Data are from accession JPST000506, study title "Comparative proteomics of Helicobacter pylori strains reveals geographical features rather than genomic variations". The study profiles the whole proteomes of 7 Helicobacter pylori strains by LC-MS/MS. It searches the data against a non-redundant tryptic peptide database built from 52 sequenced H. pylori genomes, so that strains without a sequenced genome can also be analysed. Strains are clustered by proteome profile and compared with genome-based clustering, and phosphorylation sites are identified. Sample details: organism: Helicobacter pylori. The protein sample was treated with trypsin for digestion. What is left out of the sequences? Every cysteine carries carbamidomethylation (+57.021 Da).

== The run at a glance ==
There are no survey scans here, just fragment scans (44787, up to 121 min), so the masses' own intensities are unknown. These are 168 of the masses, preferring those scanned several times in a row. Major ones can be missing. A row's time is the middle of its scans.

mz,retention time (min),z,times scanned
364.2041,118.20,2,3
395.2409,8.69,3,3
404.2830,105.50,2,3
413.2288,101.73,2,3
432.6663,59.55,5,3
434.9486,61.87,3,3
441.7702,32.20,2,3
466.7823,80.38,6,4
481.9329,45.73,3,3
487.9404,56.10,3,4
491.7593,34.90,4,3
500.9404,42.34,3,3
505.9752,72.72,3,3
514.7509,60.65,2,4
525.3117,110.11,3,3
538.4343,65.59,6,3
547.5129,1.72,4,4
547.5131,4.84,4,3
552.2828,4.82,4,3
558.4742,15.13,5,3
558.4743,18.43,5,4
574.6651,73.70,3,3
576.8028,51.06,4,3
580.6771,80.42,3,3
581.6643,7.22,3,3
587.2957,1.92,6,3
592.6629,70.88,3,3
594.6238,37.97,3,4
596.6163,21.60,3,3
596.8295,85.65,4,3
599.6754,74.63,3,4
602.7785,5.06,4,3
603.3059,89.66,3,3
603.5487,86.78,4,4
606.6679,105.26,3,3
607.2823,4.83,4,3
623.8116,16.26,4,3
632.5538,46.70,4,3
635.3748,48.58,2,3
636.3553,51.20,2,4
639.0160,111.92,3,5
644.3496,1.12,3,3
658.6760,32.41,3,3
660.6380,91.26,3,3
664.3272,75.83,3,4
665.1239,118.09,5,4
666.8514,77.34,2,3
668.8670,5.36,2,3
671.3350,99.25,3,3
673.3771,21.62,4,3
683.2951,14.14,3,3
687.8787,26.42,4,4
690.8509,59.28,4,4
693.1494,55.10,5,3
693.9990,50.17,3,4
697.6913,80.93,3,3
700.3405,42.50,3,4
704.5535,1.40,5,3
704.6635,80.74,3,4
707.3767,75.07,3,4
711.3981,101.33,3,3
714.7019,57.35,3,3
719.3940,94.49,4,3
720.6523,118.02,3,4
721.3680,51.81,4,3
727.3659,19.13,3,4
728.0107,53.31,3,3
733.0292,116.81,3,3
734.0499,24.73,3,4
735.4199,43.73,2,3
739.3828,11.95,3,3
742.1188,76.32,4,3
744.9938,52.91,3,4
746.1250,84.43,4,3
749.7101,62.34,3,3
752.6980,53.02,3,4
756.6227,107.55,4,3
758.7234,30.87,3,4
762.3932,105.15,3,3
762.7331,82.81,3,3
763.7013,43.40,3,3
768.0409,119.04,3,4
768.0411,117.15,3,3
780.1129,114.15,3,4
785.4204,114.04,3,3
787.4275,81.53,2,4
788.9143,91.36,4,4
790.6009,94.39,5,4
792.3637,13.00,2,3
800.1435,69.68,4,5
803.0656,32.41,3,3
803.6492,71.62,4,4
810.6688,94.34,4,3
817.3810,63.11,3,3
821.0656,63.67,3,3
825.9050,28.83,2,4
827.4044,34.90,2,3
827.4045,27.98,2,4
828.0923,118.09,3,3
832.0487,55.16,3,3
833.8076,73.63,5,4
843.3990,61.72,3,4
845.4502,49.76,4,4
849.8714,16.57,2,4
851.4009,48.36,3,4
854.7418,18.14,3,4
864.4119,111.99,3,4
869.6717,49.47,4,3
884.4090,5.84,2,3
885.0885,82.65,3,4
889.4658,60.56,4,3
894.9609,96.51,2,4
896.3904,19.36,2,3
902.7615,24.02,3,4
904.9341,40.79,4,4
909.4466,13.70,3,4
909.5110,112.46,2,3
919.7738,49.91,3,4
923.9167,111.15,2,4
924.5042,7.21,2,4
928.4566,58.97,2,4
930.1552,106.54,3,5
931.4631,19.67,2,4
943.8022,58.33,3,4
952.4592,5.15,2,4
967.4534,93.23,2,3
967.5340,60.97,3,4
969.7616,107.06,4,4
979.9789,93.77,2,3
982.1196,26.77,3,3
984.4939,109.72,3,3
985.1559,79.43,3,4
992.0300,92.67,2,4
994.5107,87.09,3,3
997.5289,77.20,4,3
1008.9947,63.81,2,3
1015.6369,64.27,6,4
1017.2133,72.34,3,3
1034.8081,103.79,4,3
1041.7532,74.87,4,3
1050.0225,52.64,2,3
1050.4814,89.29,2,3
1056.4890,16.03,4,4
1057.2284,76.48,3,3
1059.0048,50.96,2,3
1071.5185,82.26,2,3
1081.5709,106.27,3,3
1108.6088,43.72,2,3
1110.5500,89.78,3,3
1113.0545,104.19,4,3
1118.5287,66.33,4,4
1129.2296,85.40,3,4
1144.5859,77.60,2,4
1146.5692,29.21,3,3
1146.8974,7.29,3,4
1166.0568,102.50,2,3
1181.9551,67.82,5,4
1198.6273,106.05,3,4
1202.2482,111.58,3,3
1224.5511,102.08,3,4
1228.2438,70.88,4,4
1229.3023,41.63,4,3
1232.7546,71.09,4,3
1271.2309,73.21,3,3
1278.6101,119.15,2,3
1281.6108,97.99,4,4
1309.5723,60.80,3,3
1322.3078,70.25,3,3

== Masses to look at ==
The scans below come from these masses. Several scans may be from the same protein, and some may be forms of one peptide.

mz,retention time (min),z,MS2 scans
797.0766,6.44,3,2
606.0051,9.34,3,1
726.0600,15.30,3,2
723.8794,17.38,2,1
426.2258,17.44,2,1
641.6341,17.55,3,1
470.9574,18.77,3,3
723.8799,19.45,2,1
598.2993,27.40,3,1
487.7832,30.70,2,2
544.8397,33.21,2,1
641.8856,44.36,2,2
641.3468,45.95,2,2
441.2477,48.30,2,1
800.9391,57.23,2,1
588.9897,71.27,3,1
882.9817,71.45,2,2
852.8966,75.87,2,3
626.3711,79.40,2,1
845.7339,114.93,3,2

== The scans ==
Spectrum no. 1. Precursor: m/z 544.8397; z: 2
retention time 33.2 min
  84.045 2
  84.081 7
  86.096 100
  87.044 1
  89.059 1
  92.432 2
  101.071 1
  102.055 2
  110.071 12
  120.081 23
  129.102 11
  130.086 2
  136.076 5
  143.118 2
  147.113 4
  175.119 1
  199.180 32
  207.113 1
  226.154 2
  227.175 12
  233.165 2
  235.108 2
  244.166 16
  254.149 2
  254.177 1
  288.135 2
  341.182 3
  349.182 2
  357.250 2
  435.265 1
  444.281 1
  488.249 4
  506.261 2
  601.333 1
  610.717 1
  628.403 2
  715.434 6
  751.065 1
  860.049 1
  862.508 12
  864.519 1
ID: LLFSALSLPK
Est. probability: 99%
Identified fragments: immonium K-NH3 84.081, immonium L/I 86.096, immonium F 120.081, y1-H2O 129.102, y1-NH3 130.086, y1 147.113, a2 199.180, internal FS-CO 207.113, y2-H2O 226.154, b2 227.175, internal FS 235.108, y2 244.166, y3 357.250, y4 444.281, y6 628.403, y7 715.434, y8 862.508

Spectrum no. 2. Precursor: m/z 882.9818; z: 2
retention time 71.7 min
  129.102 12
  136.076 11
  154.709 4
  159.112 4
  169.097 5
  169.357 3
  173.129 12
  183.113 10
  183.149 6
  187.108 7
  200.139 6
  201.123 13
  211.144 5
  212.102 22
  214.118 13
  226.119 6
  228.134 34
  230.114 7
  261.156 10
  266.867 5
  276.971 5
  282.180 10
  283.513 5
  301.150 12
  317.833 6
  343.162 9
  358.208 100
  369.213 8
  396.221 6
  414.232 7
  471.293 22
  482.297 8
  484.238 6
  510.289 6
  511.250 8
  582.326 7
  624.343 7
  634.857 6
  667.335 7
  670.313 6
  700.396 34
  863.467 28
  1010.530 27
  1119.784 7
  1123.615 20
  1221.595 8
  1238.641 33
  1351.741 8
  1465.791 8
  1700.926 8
ID: ISVNLDLFYTQLPNK
Est. probability: 99%
Identified fragments: y1-H2O 129.102, immonium Y 136.076, internal SV-CO 159.112, internal SV-H2O 169.097, a2 173.129, b2-H2O 183.113, internal LP-CO 183.149, internal SV 187.108, internal NL-CO 200.139, b2 201.123, internal LP 211.144, internal PN 212.102, internal VN 214.118, internal NL 228.134, internal TQ 230.114, y2 261.156, b3-H2O 282.180, internal SVN 301.150, internal NLD 343.162, y3 358.208, b4-H2O 396.221, b4 414.232, y4 471.293, b5-NH3 510.289, y5-NH3 582.326, y6 700.396, y7 863.467, y8 1010.530, y9 1123.615, y10 1238.641

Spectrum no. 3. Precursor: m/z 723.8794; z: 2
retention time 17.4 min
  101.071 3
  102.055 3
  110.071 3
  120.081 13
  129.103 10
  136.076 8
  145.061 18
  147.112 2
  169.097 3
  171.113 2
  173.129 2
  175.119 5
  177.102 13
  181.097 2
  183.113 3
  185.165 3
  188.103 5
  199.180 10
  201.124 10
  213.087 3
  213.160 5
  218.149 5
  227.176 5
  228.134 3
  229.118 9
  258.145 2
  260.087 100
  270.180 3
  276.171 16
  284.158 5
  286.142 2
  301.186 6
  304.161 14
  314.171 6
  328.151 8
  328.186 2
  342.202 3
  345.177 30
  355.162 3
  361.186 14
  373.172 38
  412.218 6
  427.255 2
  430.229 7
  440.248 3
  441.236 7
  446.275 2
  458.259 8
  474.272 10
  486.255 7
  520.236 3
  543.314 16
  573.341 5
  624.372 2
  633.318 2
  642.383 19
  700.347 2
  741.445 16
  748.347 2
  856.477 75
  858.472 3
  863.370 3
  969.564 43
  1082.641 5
ID: GFCLIKHQSQTK
Est. probability: 90%
Identified fragments: immonium Q 101.071, immonium H 110.071, immonium F 120.081, y1-H2O 129.103, y1 147.112, a2 177.102, b7 856.477, y8 969.564, y9 1082.641

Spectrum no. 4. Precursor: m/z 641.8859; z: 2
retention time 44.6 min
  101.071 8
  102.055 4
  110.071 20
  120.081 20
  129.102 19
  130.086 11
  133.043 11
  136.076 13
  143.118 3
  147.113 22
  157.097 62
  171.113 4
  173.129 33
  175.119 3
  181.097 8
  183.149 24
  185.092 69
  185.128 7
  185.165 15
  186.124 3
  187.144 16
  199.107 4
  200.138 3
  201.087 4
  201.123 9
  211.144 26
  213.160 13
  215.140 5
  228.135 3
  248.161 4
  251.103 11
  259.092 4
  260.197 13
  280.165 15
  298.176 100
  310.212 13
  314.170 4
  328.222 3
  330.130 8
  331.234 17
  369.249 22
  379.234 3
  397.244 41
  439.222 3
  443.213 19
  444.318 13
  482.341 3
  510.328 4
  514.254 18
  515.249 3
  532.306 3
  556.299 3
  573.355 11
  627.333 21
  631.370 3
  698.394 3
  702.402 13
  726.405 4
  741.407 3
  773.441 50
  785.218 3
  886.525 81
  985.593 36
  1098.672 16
ID: SPLVIAEELALK
Est. probability: 99%
Identified fragments: immonium E 102.055, y1-H2O 129.102, y1-NH3 130.086, y1 147.113, a2 157.097, internal PL-CO 183.149, b2 185.092, internal IA 185.128, internal LV-CO 185.165, internal AE 201.087, internal PL 211.144, internal LV 213.160, internal EE 259.092, y2 260.197, b3-H2O 280.165, b3 298.176, internal PLV 310.212, internal IAE 314.170, internal AEE 330.130, y3 331.234, a4 369.249, b4-H2O 379.234, b4 397.244, internal IAEE 443.213, y4 444.318, b5 510.328, y5 573.355, y6 702.402, y7 773.441, y8 886.525, y9 985.593, y10 1098.672

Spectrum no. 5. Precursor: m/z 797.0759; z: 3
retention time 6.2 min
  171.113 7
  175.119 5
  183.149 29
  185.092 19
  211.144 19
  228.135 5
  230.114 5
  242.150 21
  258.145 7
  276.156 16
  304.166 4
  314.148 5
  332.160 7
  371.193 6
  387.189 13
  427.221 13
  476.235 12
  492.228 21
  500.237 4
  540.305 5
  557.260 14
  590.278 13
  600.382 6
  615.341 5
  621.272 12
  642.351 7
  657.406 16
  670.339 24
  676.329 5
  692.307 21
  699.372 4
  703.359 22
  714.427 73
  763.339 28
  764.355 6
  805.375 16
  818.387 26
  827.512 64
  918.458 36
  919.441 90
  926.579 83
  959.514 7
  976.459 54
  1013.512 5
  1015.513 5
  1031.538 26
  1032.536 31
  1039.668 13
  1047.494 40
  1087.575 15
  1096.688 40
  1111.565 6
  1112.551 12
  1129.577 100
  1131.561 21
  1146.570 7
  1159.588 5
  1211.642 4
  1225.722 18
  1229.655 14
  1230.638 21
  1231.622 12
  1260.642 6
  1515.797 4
ID: SPFSKEEILQTPLTN[+0.9840]LNAEEK
Est. probability: 99%
Identified fragments: internal PL-CO 183.149, b2 185.092, internal PL 211.144, internal LN 228.135, internal QT 230.114, internal LQ 242.150, y2-H2O 258.145, y2 276.156, a3 304.166, b3-H2O 314.148, b3 332.160, y3-H2O 387.189, internal PLTN[+0.9840] 427.221, y4 476.235, internal PLTN[+0.9840]L 540.305, y5 590.278, b12-H2O++ 670.339, b6 676.329, y6 703.359, b7 805.375, y7 818.387, b8 918.458, y8 919.441, y9-NH3 1015.513, b9 1031.538, y9 1032.536, y10-H2O 1111.565, y10-NH3 1112.551, y10 1129.577, b10 1159.588, y11 1230.638, y11 isotope 1231.622, b11 1260.642

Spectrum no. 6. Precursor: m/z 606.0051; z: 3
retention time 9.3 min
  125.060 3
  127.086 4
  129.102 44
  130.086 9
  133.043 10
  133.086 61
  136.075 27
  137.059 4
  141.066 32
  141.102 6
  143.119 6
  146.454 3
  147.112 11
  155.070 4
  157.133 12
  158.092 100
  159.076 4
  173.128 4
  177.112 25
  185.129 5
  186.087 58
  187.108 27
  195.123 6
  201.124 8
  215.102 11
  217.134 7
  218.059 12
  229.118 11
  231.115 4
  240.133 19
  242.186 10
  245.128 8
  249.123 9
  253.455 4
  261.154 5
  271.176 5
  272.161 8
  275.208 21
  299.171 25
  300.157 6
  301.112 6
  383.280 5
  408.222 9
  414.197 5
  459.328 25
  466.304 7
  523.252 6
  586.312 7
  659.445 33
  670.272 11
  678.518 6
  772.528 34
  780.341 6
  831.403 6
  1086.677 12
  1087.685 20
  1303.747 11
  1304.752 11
ID: NALDVGCGSGILSIALKK
Est. probability: 99%
Identified fragments: y1-H2O 129.102, y1-NH3 130.086, immonium C(cam) 133.043, y1 147.112, internal AL-CO 157.133, a2 158.092, internal LS-CO 173.128, internal AL 185.129, b2 186.087, internal DV-CO 187.108, internal LS 201.124, internal DV 215.102, internal GC 218.059, internal LD 229.118, internal LK 242.186, a3 271.176, internal SIA 272.161, y2 275.208, b3 299.171, internal ALD 300.157, b4 414.197, y4 459.328, y6 659.445, y7 772.528, y13 1303.747, y13 isotope 1304.752

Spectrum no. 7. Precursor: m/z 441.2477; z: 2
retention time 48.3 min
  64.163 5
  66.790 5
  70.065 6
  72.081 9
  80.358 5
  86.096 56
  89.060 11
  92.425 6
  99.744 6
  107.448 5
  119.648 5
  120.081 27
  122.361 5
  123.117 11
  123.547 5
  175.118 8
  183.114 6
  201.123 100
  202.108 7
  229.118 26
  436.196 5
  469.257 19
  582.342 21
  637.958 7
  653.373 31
ID: DLALFFR
Est. probability: 99%
Identified fragments: immonium L/I 86.096, immonium F 120.081, y1 175.118, a2 201.123, b2 229.118, y3 469.257, y4 582.342, y5 653.373

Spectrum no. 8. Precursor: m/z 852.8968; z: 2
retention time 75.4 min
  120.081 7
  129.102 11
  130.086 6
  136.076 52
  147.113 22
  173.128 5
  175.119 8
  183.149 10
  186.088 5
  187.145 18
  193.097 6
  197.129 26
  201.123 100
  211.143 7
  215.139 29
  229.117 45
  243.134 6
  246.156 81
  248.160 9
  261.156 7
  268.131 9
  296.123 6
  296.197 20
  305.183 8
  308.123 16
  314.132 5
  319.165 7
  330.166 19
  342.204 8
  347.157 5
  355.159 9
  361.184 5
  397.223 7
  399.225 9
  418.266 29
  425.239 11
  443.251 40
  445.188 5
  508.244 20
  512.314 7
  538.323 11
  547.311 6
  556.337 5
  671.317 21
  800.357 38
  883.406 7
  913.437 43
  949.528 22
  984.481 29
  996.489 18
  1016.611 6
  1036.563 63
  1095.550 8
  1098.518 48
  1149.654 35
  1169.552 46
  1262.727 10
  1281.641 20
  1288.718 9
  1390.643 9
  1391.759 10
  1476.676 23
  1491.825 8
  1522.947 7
ID: DISGYANALEYFDAR
Est. probability: 99%
Identified fragments: immonium F 120.081, immonium Y 136.076, y1 175.119, internal AN 186.088, a2 201.123, internal LE-CO 215.139, b2 229.117, internal LE 243.134, y2 246.156, internal SGY 308.123, b4-H2O 355.159, y3 361.184, y4 508.244, y5 671.317, y6 800.357, y7 913.437, y8 984.481, y9 1098.518, y10 1169.552, y13 1476.676

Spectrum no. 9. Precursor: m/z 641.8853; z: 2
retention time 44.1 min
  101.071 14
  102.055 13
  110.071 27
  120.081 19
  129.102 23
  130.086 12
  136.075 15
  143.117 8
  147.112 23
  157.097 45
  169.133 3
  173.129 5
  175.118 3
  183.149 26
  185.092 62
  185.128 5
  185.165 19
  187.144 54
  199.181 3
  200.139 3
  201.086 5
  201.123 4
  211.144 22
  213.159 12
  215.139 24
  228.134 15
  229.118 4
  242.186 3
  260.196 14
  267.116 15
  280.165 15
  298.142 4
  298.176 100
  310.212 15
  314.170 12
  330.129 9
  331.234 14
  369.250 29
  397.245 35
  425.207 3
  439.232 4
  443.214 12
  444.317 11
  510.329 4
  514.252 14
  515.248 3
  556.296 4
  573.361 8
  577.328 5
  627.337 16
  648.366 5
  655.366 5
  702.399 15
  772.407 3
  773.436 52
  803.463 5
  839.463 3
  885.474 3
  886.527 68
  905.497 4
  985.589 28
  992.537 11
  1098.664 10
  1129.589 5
Same precursor as scan 4. The peaks in common include scan 4's y3, y4, y5, y6, y7, y8, y9 and y10.
ID: SPLVIAEELALK
Est. probability: 99%
Identified fragments: immonium E 102.055, y1-H2O 129.102, y1-NH3 130.086, y1 147.112, a2 157.097, internal PL-CO 183.149, b2 185.092, internal IA 185.128, internal LV-CO 185.165, internal AE 201.086, internal PL 211.144, internal LV 213.159, y2-H2O 242.186, y2 260.196, b3-H2O 280.165, b3 298.176, internal PLV 310.212, internal IAE 314.170, internal AEE 330.129, y3 331.234, a4 369.250, b4 397.245, internal IAEE 443.214, y4 444.317, b5 510.329, y5 573.361, y6 702.399, y7 773.436, y8 886.527, y9 985.589, y10 1098.664
Probable second peptide in the scan: TLLNLLQHSSGIATLTSR, 3+, precursor 642.37. Ions: y1 175.118, b2 215.139, y5 577.328, y6 648.366, y9 905.497, y10 992.537, y11 1129.589

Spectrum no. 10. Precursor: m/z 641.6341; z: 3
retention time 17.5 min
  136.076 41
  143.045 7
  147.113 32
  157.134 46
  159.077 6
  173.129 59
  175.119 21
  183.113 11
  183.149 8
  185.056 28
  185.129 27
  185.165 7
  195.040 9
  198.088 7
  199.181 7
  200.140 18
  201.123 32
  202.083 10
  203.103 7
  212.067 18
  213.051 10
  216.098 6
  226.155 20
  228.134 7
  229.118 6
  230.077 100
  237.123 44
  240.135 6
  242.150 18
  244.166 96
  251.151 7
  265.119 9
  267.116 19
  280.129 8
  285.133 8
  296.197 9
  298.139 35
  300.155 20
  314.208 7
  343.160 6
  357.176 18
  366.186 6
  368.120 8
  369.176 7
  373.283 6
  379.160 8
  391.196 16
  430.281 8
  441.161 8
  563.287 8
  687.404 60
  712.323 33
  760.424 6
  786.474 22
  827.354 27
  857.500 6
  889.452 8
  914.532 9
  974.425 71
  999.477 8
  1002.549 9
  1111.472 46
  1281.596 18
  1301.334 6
ID: DNLDALGIHFDSYASER
Est. probability: 99%
Identified fragments: immonium Y 136.076, y1 175.119, a2 202.083, b2-H2O 212.067, b2-NH3 213.051, b2 230.077, internal ALG 242.150, internal LDA 300.155, b3 343.160, internal DALG 357.176, y3 391.196, b4-NH3 441.161, y6 712.323, y7 827.354, y8 974.425, y9 1111.472, y11 1281.596

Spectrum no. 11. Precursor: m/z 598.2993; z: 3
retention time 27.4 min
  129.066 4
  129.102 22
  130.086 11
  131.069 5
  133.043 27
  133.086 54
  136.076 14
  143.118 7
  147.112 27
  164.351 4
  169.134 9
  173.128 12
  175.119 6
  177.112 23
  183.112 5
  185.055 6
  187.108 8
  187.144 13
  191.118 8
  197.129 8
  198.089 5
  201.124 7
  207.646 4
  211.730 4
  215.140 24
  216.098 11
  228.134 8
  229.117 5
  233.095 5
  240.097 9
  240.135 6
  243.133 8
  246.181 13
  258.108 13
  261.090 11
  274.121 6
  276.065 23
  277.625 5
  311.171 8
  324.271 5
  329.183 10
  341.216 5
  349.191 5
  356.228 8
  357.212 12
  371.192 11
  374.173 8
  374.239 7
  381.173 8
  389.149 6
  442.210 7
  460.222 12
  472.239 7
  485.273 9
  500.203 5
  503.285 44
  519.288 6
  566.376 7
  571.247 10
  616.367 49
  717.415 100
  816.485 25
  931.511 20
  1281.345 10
ID: AGSLMELCDVTLEQVK
Est. probability: 99%
Identified fragments: b2 129.066, y1-H2O 129.102, y1-NH3 130.086, immonium C(cam) 133.043, y1 147.112, internal SL-CO 173.128, internal SL-H2O 183.112, internal TL-CO 187.144, internal TL-H2O 197.129, b3-H2O 198.089, internal SL 201.124, internal TL 215.140, b3 216.098, internal QV 228.134, internal ME-CO 233.095, internal EQ-H2O 240.097, internal EL 243.133, y2 246.181, internal EQ 258.108, internal ME 261.090, internal LC 274.121, internal CD 276.065, b4-H2O 311.171, b4 329.183, y3-H2O 356.228, y3-NH3 357.212, internal LEQ 371.192, internal LME 374.173, y3 374.239, internal LCD 389.149, b5-H2O 442.210, b5 460.222, internal TLEQ 472.239, y4-H2O 485.273, y4 503.285, b6-H2O 571.247, y5 616.367, y6 717.415, y7 816.485, y8 931.511

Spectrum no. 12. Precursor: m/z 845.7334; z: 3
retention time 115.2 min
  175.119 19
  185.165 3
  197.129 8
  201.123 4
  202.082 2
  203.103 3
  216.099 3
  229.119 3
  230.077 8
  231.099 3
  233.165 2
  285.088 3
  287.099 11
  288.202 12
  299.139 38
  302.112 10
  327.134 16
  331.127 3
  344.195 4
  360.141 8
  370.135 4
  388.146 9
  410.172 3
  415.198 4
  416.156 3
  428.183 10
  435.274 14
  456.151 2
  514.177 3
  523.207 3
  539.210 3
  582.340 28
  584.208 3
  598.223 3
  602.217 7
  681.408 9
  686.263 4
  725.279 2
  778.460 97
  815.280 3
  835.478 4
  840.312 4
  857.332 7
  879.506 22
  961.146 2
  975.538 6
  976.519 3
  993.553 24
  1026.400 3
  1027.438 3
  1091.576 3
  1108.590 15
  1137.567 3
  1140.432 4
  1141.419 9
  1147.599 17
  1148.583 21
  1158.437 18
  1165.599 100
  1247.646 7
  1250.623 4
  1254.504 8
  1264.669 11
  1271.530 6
ID: no peptide assigned

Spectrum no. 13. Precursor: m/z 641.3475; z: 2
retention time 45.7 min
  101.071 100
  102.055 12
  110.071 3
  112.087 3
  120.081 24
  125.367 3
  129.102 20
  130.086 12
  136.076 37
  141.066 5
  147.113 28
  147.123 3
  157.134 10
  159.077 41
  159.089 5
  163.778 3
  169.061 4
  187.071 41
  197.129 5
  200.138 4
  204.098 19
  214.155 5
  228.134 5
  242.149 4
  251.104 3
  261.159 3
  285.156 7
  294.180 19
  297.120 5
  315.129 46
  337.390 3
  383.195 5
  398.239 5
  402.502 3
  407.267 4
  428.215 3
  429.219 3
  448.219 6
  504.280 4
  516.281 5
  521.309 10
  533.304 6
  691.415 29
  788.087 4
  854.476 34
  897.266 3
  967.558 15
ID: DAQLYGLNIFK
Est. probability: 99%
Identified fragments: immonium Q 101.071, immonium F 120.081, y1-H2O 129.102, y1-NH3 130.086, immonium Y 136.076, y1 147.113, a2 159.077, b2-H2O 169.061, b2 187.071, internal LN-CO 200.138, internal QL-CO 214.155, internal LN 228.134, internal QL 242.149, internal IF 261.159, internal GLN 285.156, y2 294.180, b3-H2O 297.120, b3 315.129, internal GLNI 398.239, y3 407.267, b4 428.215, internal YGLN 448.219, y4-NH3 504.280, y4 521.309, y6 691.415, y7 854.476, y8 967.558

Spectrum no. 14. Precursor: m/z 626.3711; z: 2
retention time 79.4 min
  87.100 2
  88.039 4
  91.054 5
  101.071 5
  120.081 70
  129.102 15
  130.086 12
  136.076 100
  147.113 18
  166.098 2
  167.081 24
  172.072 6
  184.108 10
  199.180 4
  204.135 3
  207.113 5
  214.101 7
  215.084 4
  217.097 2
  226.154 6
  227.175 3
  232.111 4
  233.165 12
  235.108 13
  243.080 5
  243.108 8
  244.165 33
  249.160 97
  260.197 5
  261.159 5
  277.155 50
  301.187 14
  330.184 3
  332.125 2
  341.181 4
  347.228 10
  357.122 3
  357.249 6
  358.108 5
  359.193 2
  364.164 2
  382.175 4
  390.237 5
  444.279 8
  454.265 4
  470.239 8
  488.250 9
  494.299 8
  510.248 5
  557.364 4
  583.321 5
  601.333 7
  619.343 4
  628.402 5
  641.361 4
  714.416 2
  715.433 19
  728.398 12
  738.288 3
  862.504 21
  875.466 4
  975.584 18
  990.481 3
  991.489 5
Against scan 1, the neutral mass is about 163.06 Da heavier. Shared peaks include scan 1's y1, y2, y3, y4, y6, y7 and y8. Shifted by that mass: scan 1's b2 to 390.237 (b3 here).
ID: YLLFSALSLPK
Est. probability: 99%
Identified fragments: immonium F 120.081, y1-H2O 129.102, y1-NH3 130.086, immonium Y 136.076, y1 147.113, internal LL-CO 199.180, internal FS-CO 207.113, internal FS-H2O 217.097, y2-H2O 226.154, internal LL 227.175, internal LF-CO 233.165, internal FS 235.108, y2 244.165, a2 249.160, internal LF 261.159, b2 277.155, y3 357.249, internal SALS 359.193, b3 390.237, y4 444.279, y5 557.364, y6 628.402, y7 715.433, y8 862.504, y9 975.584

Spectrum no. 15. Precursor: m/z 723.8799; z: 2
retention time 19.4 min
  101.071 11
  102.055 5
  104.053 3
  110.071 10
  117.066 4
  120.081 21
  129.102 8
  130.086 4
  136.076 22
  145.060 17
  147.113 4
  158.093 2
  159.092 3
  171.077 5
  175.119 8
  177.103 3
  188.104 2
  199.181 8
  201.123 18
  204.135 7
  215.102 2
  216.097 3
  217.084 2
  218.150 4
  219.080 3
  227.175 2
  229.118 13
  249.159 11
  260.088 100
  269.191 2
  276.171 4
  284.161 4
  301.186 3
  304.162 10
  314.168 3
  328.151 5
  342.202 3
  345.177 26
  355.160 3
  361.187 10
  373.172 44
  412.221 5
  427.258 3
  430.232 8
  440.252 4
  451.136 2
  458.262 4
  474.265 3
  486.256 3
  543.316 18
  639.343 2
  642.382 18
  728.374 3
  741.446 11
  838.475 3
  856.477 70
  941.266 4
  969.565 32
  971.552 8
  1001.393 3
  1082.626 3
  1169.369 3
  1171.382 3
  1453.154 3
The same precursor as scan 3, but 2 min later. Recurring here: scan 3's b7, y1, y8 and y9.
ID: GFCLIKHQSQTK
Est. probability: 90%
Identified fragments: immonium Q 101.071, immonium H 110.071, immonium F 120.081, y1-H2O 129.102, y1-NH3 130.086, y1 147.113, a2 177.103, y6 728.374, y7-H2O 838.475, b7 856.477, y8 969.565, y9 1082.626

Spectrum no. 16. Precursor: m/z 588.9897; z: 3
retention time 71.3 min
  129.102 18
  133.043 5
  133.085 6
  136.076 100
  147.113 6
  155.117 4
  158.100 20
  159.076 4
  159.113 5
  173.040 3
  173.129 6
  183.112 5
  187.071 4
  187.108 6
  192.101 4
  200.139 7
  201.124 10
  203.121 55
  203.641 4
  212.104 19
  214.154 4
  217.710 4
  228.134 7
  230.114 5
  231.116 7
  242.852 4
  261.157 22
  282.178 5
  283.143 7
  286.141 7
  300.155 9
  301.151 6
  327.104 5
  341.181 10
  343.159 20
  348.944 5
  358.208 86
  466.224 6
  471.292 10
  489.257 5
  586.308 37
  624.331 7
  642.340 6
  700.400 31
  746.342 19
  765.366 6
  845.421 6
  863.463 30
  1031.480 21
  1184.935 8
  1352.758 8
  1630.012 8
The same neutral mass as scan 2, at another charge and at about the same time. Shared peaks include that scan's b2, y2, y3, y4, y6 and y7.
ID: ISVNLDLFYTQLPNK
Est. probability: 99%
Identified fragments: y1-H2O 129.102, immonium Y 136.076, y1 147.113, internal SV-CO 159.113, a2 173.129, b2-H2O 183.112, internal SV 187.108, internal NL-CO 200.139, b2 201.124, internal PN 212.104, internal NL 228.134, internal TQ 230.114, y2 261.157, b3-H2O 282.178, internal SVN-H2O 283.143, internal SVN 301.151, y3-NH3 341.181, internal NLD 343.159, y3 358.208, y4 471.292, y12+++ 489.257, b6-H2O 624.331, b6 642.340, y6 700.400, y7 863.463

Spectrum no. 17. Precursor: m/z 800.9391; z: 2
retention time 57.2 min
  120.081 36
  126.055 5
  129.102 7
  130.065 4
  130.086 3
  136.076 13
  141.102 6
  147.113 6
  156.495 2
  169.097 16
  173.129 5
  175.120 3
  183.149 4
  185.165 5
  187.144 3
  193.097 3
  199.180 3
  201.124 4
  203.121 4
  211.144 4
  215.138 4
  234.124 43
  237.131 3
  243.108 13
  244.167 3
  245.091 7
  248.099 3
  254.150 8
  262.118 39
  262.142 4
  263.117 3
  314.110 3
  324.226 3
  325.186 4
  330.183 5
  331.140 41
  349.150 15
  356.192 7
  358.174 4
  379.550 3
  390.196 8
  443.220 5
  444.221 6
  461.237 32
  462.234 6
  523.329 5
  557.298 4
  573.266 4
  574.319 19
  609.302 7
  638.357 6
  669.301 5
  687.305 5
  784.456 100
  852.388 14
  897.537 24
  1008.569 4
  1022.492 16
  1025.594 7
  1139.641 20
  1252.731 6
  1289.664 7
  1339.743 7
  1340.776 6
ID: NFSLNQIPLLAQDK
Est. probability: 99%
Identified fragments: immonium F 120.081, y1-H2O 129.102, y1-NH3 130.086, y1 147.113, internal SL-CO 173.129, internal IP-CO 183.149, internal SL 201.124, internal IP 211.144, a2 234.124, internal NQ 243.108, b2-NH3 245.091, b2 262.118, y2 262.142, b2 isotope 263.117, internal IPL 324.226, b3-H2O 331.140, b3 349.150, internal LNQ 356.192, y3 390.196, y4-H2O 443.220, b4-H2O 444.221, y4 461.237, b4 462.234, internal PLLAQ 523.329, y5-NH3 557.298, y5 574.319, internal PLLAQD 638.357, b6-NH3 687.305, y7 784.456, y8 897.537, y9-NH3 1008.569, y9 1025.594, y10 1139.641, y11 1252.731, b12 1339.743

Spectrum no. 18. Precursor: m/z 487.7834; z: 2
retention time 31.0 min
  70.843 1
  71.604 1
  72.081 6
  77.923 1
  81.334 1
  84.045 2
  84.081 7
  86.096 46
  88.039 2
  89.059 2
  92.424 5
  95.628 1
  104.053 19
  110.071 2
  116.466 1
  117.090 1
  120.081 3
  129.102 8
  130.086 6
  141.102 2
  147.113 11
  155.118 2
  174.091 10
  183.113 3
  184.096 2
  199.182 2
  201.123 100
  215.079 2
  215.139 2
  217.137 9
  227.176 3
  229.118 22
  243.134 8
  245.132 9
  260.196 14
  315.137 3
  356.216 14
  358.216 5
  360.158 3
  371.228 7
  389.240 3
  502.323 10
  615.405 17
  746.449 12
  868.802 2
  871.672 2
ID: DLMLLEIK
Est. probability: 99%
Identified fragments: immonium E-H2O 84.045, immonium K-NH3 84.081, immonium L/I 86.096, a1 88.039, immonium M 104.053, y1-H2O 129.102, y1-NH3 130.086, y1 147.113, internal LL-CO 199.182, a2 201.123, internal LE-CO 215.139, internal LM-CO 217.137, internal LL 227.176, b2 229.118, internal LE 243.134, internal LM 245.132, y2 260.196, internal LLE 356.216, internal LML 358.216, b3 360.158, y3-H2O 371.228, y3 389.240, y4 502.323, y5 615.405, y6 746.449

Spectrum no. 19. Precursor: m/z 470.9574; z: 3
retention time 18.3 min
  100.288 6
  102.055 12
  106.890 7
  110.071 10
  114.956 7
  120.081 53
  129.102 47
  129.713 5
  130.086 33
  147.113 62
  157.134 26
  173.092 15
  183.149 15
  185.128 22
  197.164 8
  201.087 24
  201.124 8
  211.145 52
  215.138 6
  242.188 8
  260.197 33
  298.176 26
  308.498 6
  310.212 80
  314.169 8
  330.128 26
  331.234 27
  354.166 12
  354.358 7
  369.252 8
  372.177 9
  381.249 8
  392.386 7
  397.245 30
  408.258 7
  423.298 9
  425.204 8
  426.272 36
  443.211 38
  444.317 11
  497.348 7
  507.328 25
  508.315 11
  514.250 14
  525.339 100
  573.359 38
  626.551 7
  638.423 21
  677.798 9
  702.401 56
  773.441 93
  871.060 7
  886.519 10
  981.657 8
Against scan 4, the neutral mass is about 128.09 Da heavier. Shared peaks include that scan's y1, y2, y3, y4, y5, y6, y7 and y8. Shifted by that mass: scan 4's b3 to 426.272 (b4 here), b4 to 525.339 (b5 here), b5 to 638.423 (b6 here).
ID: KSPLVIAEELALK
Est. probability: 99%
Identified fragments: immonium E 102.055, y1-H2O 129.102, y1-NH3 130.086, y1 147.113, internal IA-CO 157.134, internal AE-CO 173.092, internal PL-CO 183.149, internal IA 185.128, internal AE 201.087, internal PL 211.145, y2-H2O 242.188, y2 260.197, internal SPL 298.176, internal PLV 310.212, internal IAE 314.169, internal AEE 330.128, y3 331.234, internal EEL-H2O 354.166, internal EEL 372.177, internal SPLV 397.245, b4-H2O 408.258, internal PLVI 423.298, b4 426.272, internal IAEE 443.211, y4 444.317, a5 497.348, b5-H2O 507.328, b5-NH3 508.315, b5 525.339, y5 573.359, b6 638.423, y6 702.401, y7 773.441, y8 886.519

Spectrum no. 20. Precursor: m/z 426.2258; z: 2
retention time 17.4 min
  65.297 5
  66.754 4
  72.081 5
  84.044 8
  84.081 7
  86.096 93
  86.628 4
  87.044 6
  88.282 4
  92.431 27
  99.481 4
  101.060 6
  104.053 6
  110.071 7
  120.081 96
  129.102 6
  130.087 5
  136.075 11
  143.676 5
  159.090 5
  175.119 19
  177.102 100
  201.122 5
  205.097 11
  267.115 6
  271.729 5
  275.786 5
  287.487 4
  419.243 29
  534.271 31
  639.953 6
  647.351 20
ID: GFLDLMR
Est. probability: 99%
Identified fragments: immonium L/I 86.096, immonium M 104.053, immonium F 120.081, y1 175.119, a2 177.102, b2 205.097, y3 419.243, y4 534.271, y5 647.351

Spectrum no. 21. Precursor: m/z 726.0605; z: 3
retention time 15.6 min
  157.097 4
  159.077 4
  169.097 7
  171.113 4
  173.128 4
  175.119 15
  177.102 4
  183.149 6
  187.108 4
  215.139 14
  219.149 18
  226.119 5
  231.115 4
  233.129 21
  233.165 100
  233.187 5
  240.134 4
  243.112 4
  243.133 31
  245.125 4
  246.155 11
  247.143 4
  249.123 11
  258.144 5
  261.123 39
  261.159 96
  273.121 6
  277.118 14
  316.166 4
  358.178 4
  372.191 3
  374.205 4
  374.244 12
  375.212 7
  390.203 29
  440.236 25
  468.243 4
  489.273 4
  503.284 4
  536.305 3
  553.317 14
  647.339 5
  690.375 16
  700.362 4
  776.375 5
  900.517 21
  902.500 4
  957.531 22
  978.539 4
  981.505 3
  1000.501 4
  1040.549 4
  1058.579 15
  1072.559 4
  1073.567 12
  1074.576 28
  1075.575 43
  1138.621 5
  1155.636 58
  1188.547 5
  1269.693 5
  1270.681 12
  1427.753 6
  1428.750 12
ID: IFLEFVSANPTGPLHIGHAR
Est. probability: 99%
Identified fragments: internal SA 159.077, internal VS-H2O 169.097, internal IG 171.113, y1 175.119, internal VS 187.108, internal LE-CO 215.139, internal FV-CO 219.149, a2 233.165, internal VSA-H2O 240.134, internal LE 243.133, y2 246.155, internal FV 247.143, internal EF-CO 249.123, internal VSA 258.144, b2 261.159, internal SAN 273.121, internal EF 277.118, internal VSAN 372.191, b3 374.244, internal FLE 390.203, y4 440.236, internal LEFV 489.273, b4 503.284, y5 553.317, y6 690.375, y8 900.517, y9 957.531, y10 1058.579, y11-NH3 1138.621, y11 1155.636, y12 1269.693, y14 1427.753

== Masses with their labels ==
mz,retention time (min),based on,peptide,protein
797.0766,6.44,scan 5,SPFSKEEILQTPLTN[+0.9840]LNAEEK,argS
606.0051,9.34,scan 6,NALDVGCGSGILSIALKK,prmA
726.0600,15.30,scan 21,IFLEFVSANPTGPLHIGHAR,argS
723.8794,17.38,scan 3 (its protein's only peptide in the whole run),GFCLIKHQSQTK,Uncharacterized protein (A0A1V3A4E0) (rests on one peptide)
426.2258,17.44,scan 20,GFLDLMR,Glycolate oxidase iron-sulfur subunit (A0A496JCD2)
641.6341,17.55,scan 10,DNLDALGIHFDSYASER,argS
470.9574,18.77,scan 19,KSPLVIAEELALK,argS
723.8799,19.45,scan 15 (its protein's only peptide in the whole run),GFCLIKHQSQTK,Uncharacterized protein (A0A1V3A4E0) (rests on one peptide)
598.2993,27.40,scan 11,AGSLMELCDVTLEQVK,deoB
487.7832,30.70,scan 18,DLMLLEIK,argS
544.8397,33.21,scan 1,LLFSALSLPK,argS
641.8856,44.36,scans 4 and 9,SPLVIAEELALK,argS
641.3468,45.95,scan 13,DAQLYGLNIFK,Chemotaxis protein CheV (A0AB36KD29)
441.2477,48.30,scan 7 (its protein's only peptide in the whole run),DLALFFR,fliP (rests on one peptide)
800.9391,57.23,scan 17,NFSLNQIPLLAQDK,prmA
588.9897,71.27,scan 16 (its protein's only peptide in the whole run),ISVNLDLFYTQLPNK,Dihydroneopterin aldolase (A0AB36S1H9) (rests on one peptide)
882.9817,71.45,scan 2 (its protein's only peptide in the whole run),ISVNLDLFYTQLPNK,Dihydroneopterin aldolase (A0AB36S1H9) (rests on one peptide)
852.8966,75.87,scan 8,DISGYANALEYFDAR,deoB
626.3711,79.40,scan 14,YLLFSALSLPK,argS
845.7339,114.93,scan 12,unknown,-

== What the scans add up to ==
- Scans 1, 4, 5, 9, 10, 14, 18, 19 and 21: 8 peptides of Arginine--tRNA ligase (argS, A0ABD7CB66). These scans cover residues 44-56, 112-131, 228-252 and 437-468 of its 541 residues.
- Scans 6 and 17: 2 peptides of Ribosomal protein L11 methyltransferase (prmA, Q9ZM65). These scans cover residues 193-210 and 232-245 of its 329 residues.
- Scans 8 and 11: 2 peptides of Phosphopentomutase (deoB, P56195). These scans cover residues 275-290 and 314-328 of its 413 residues.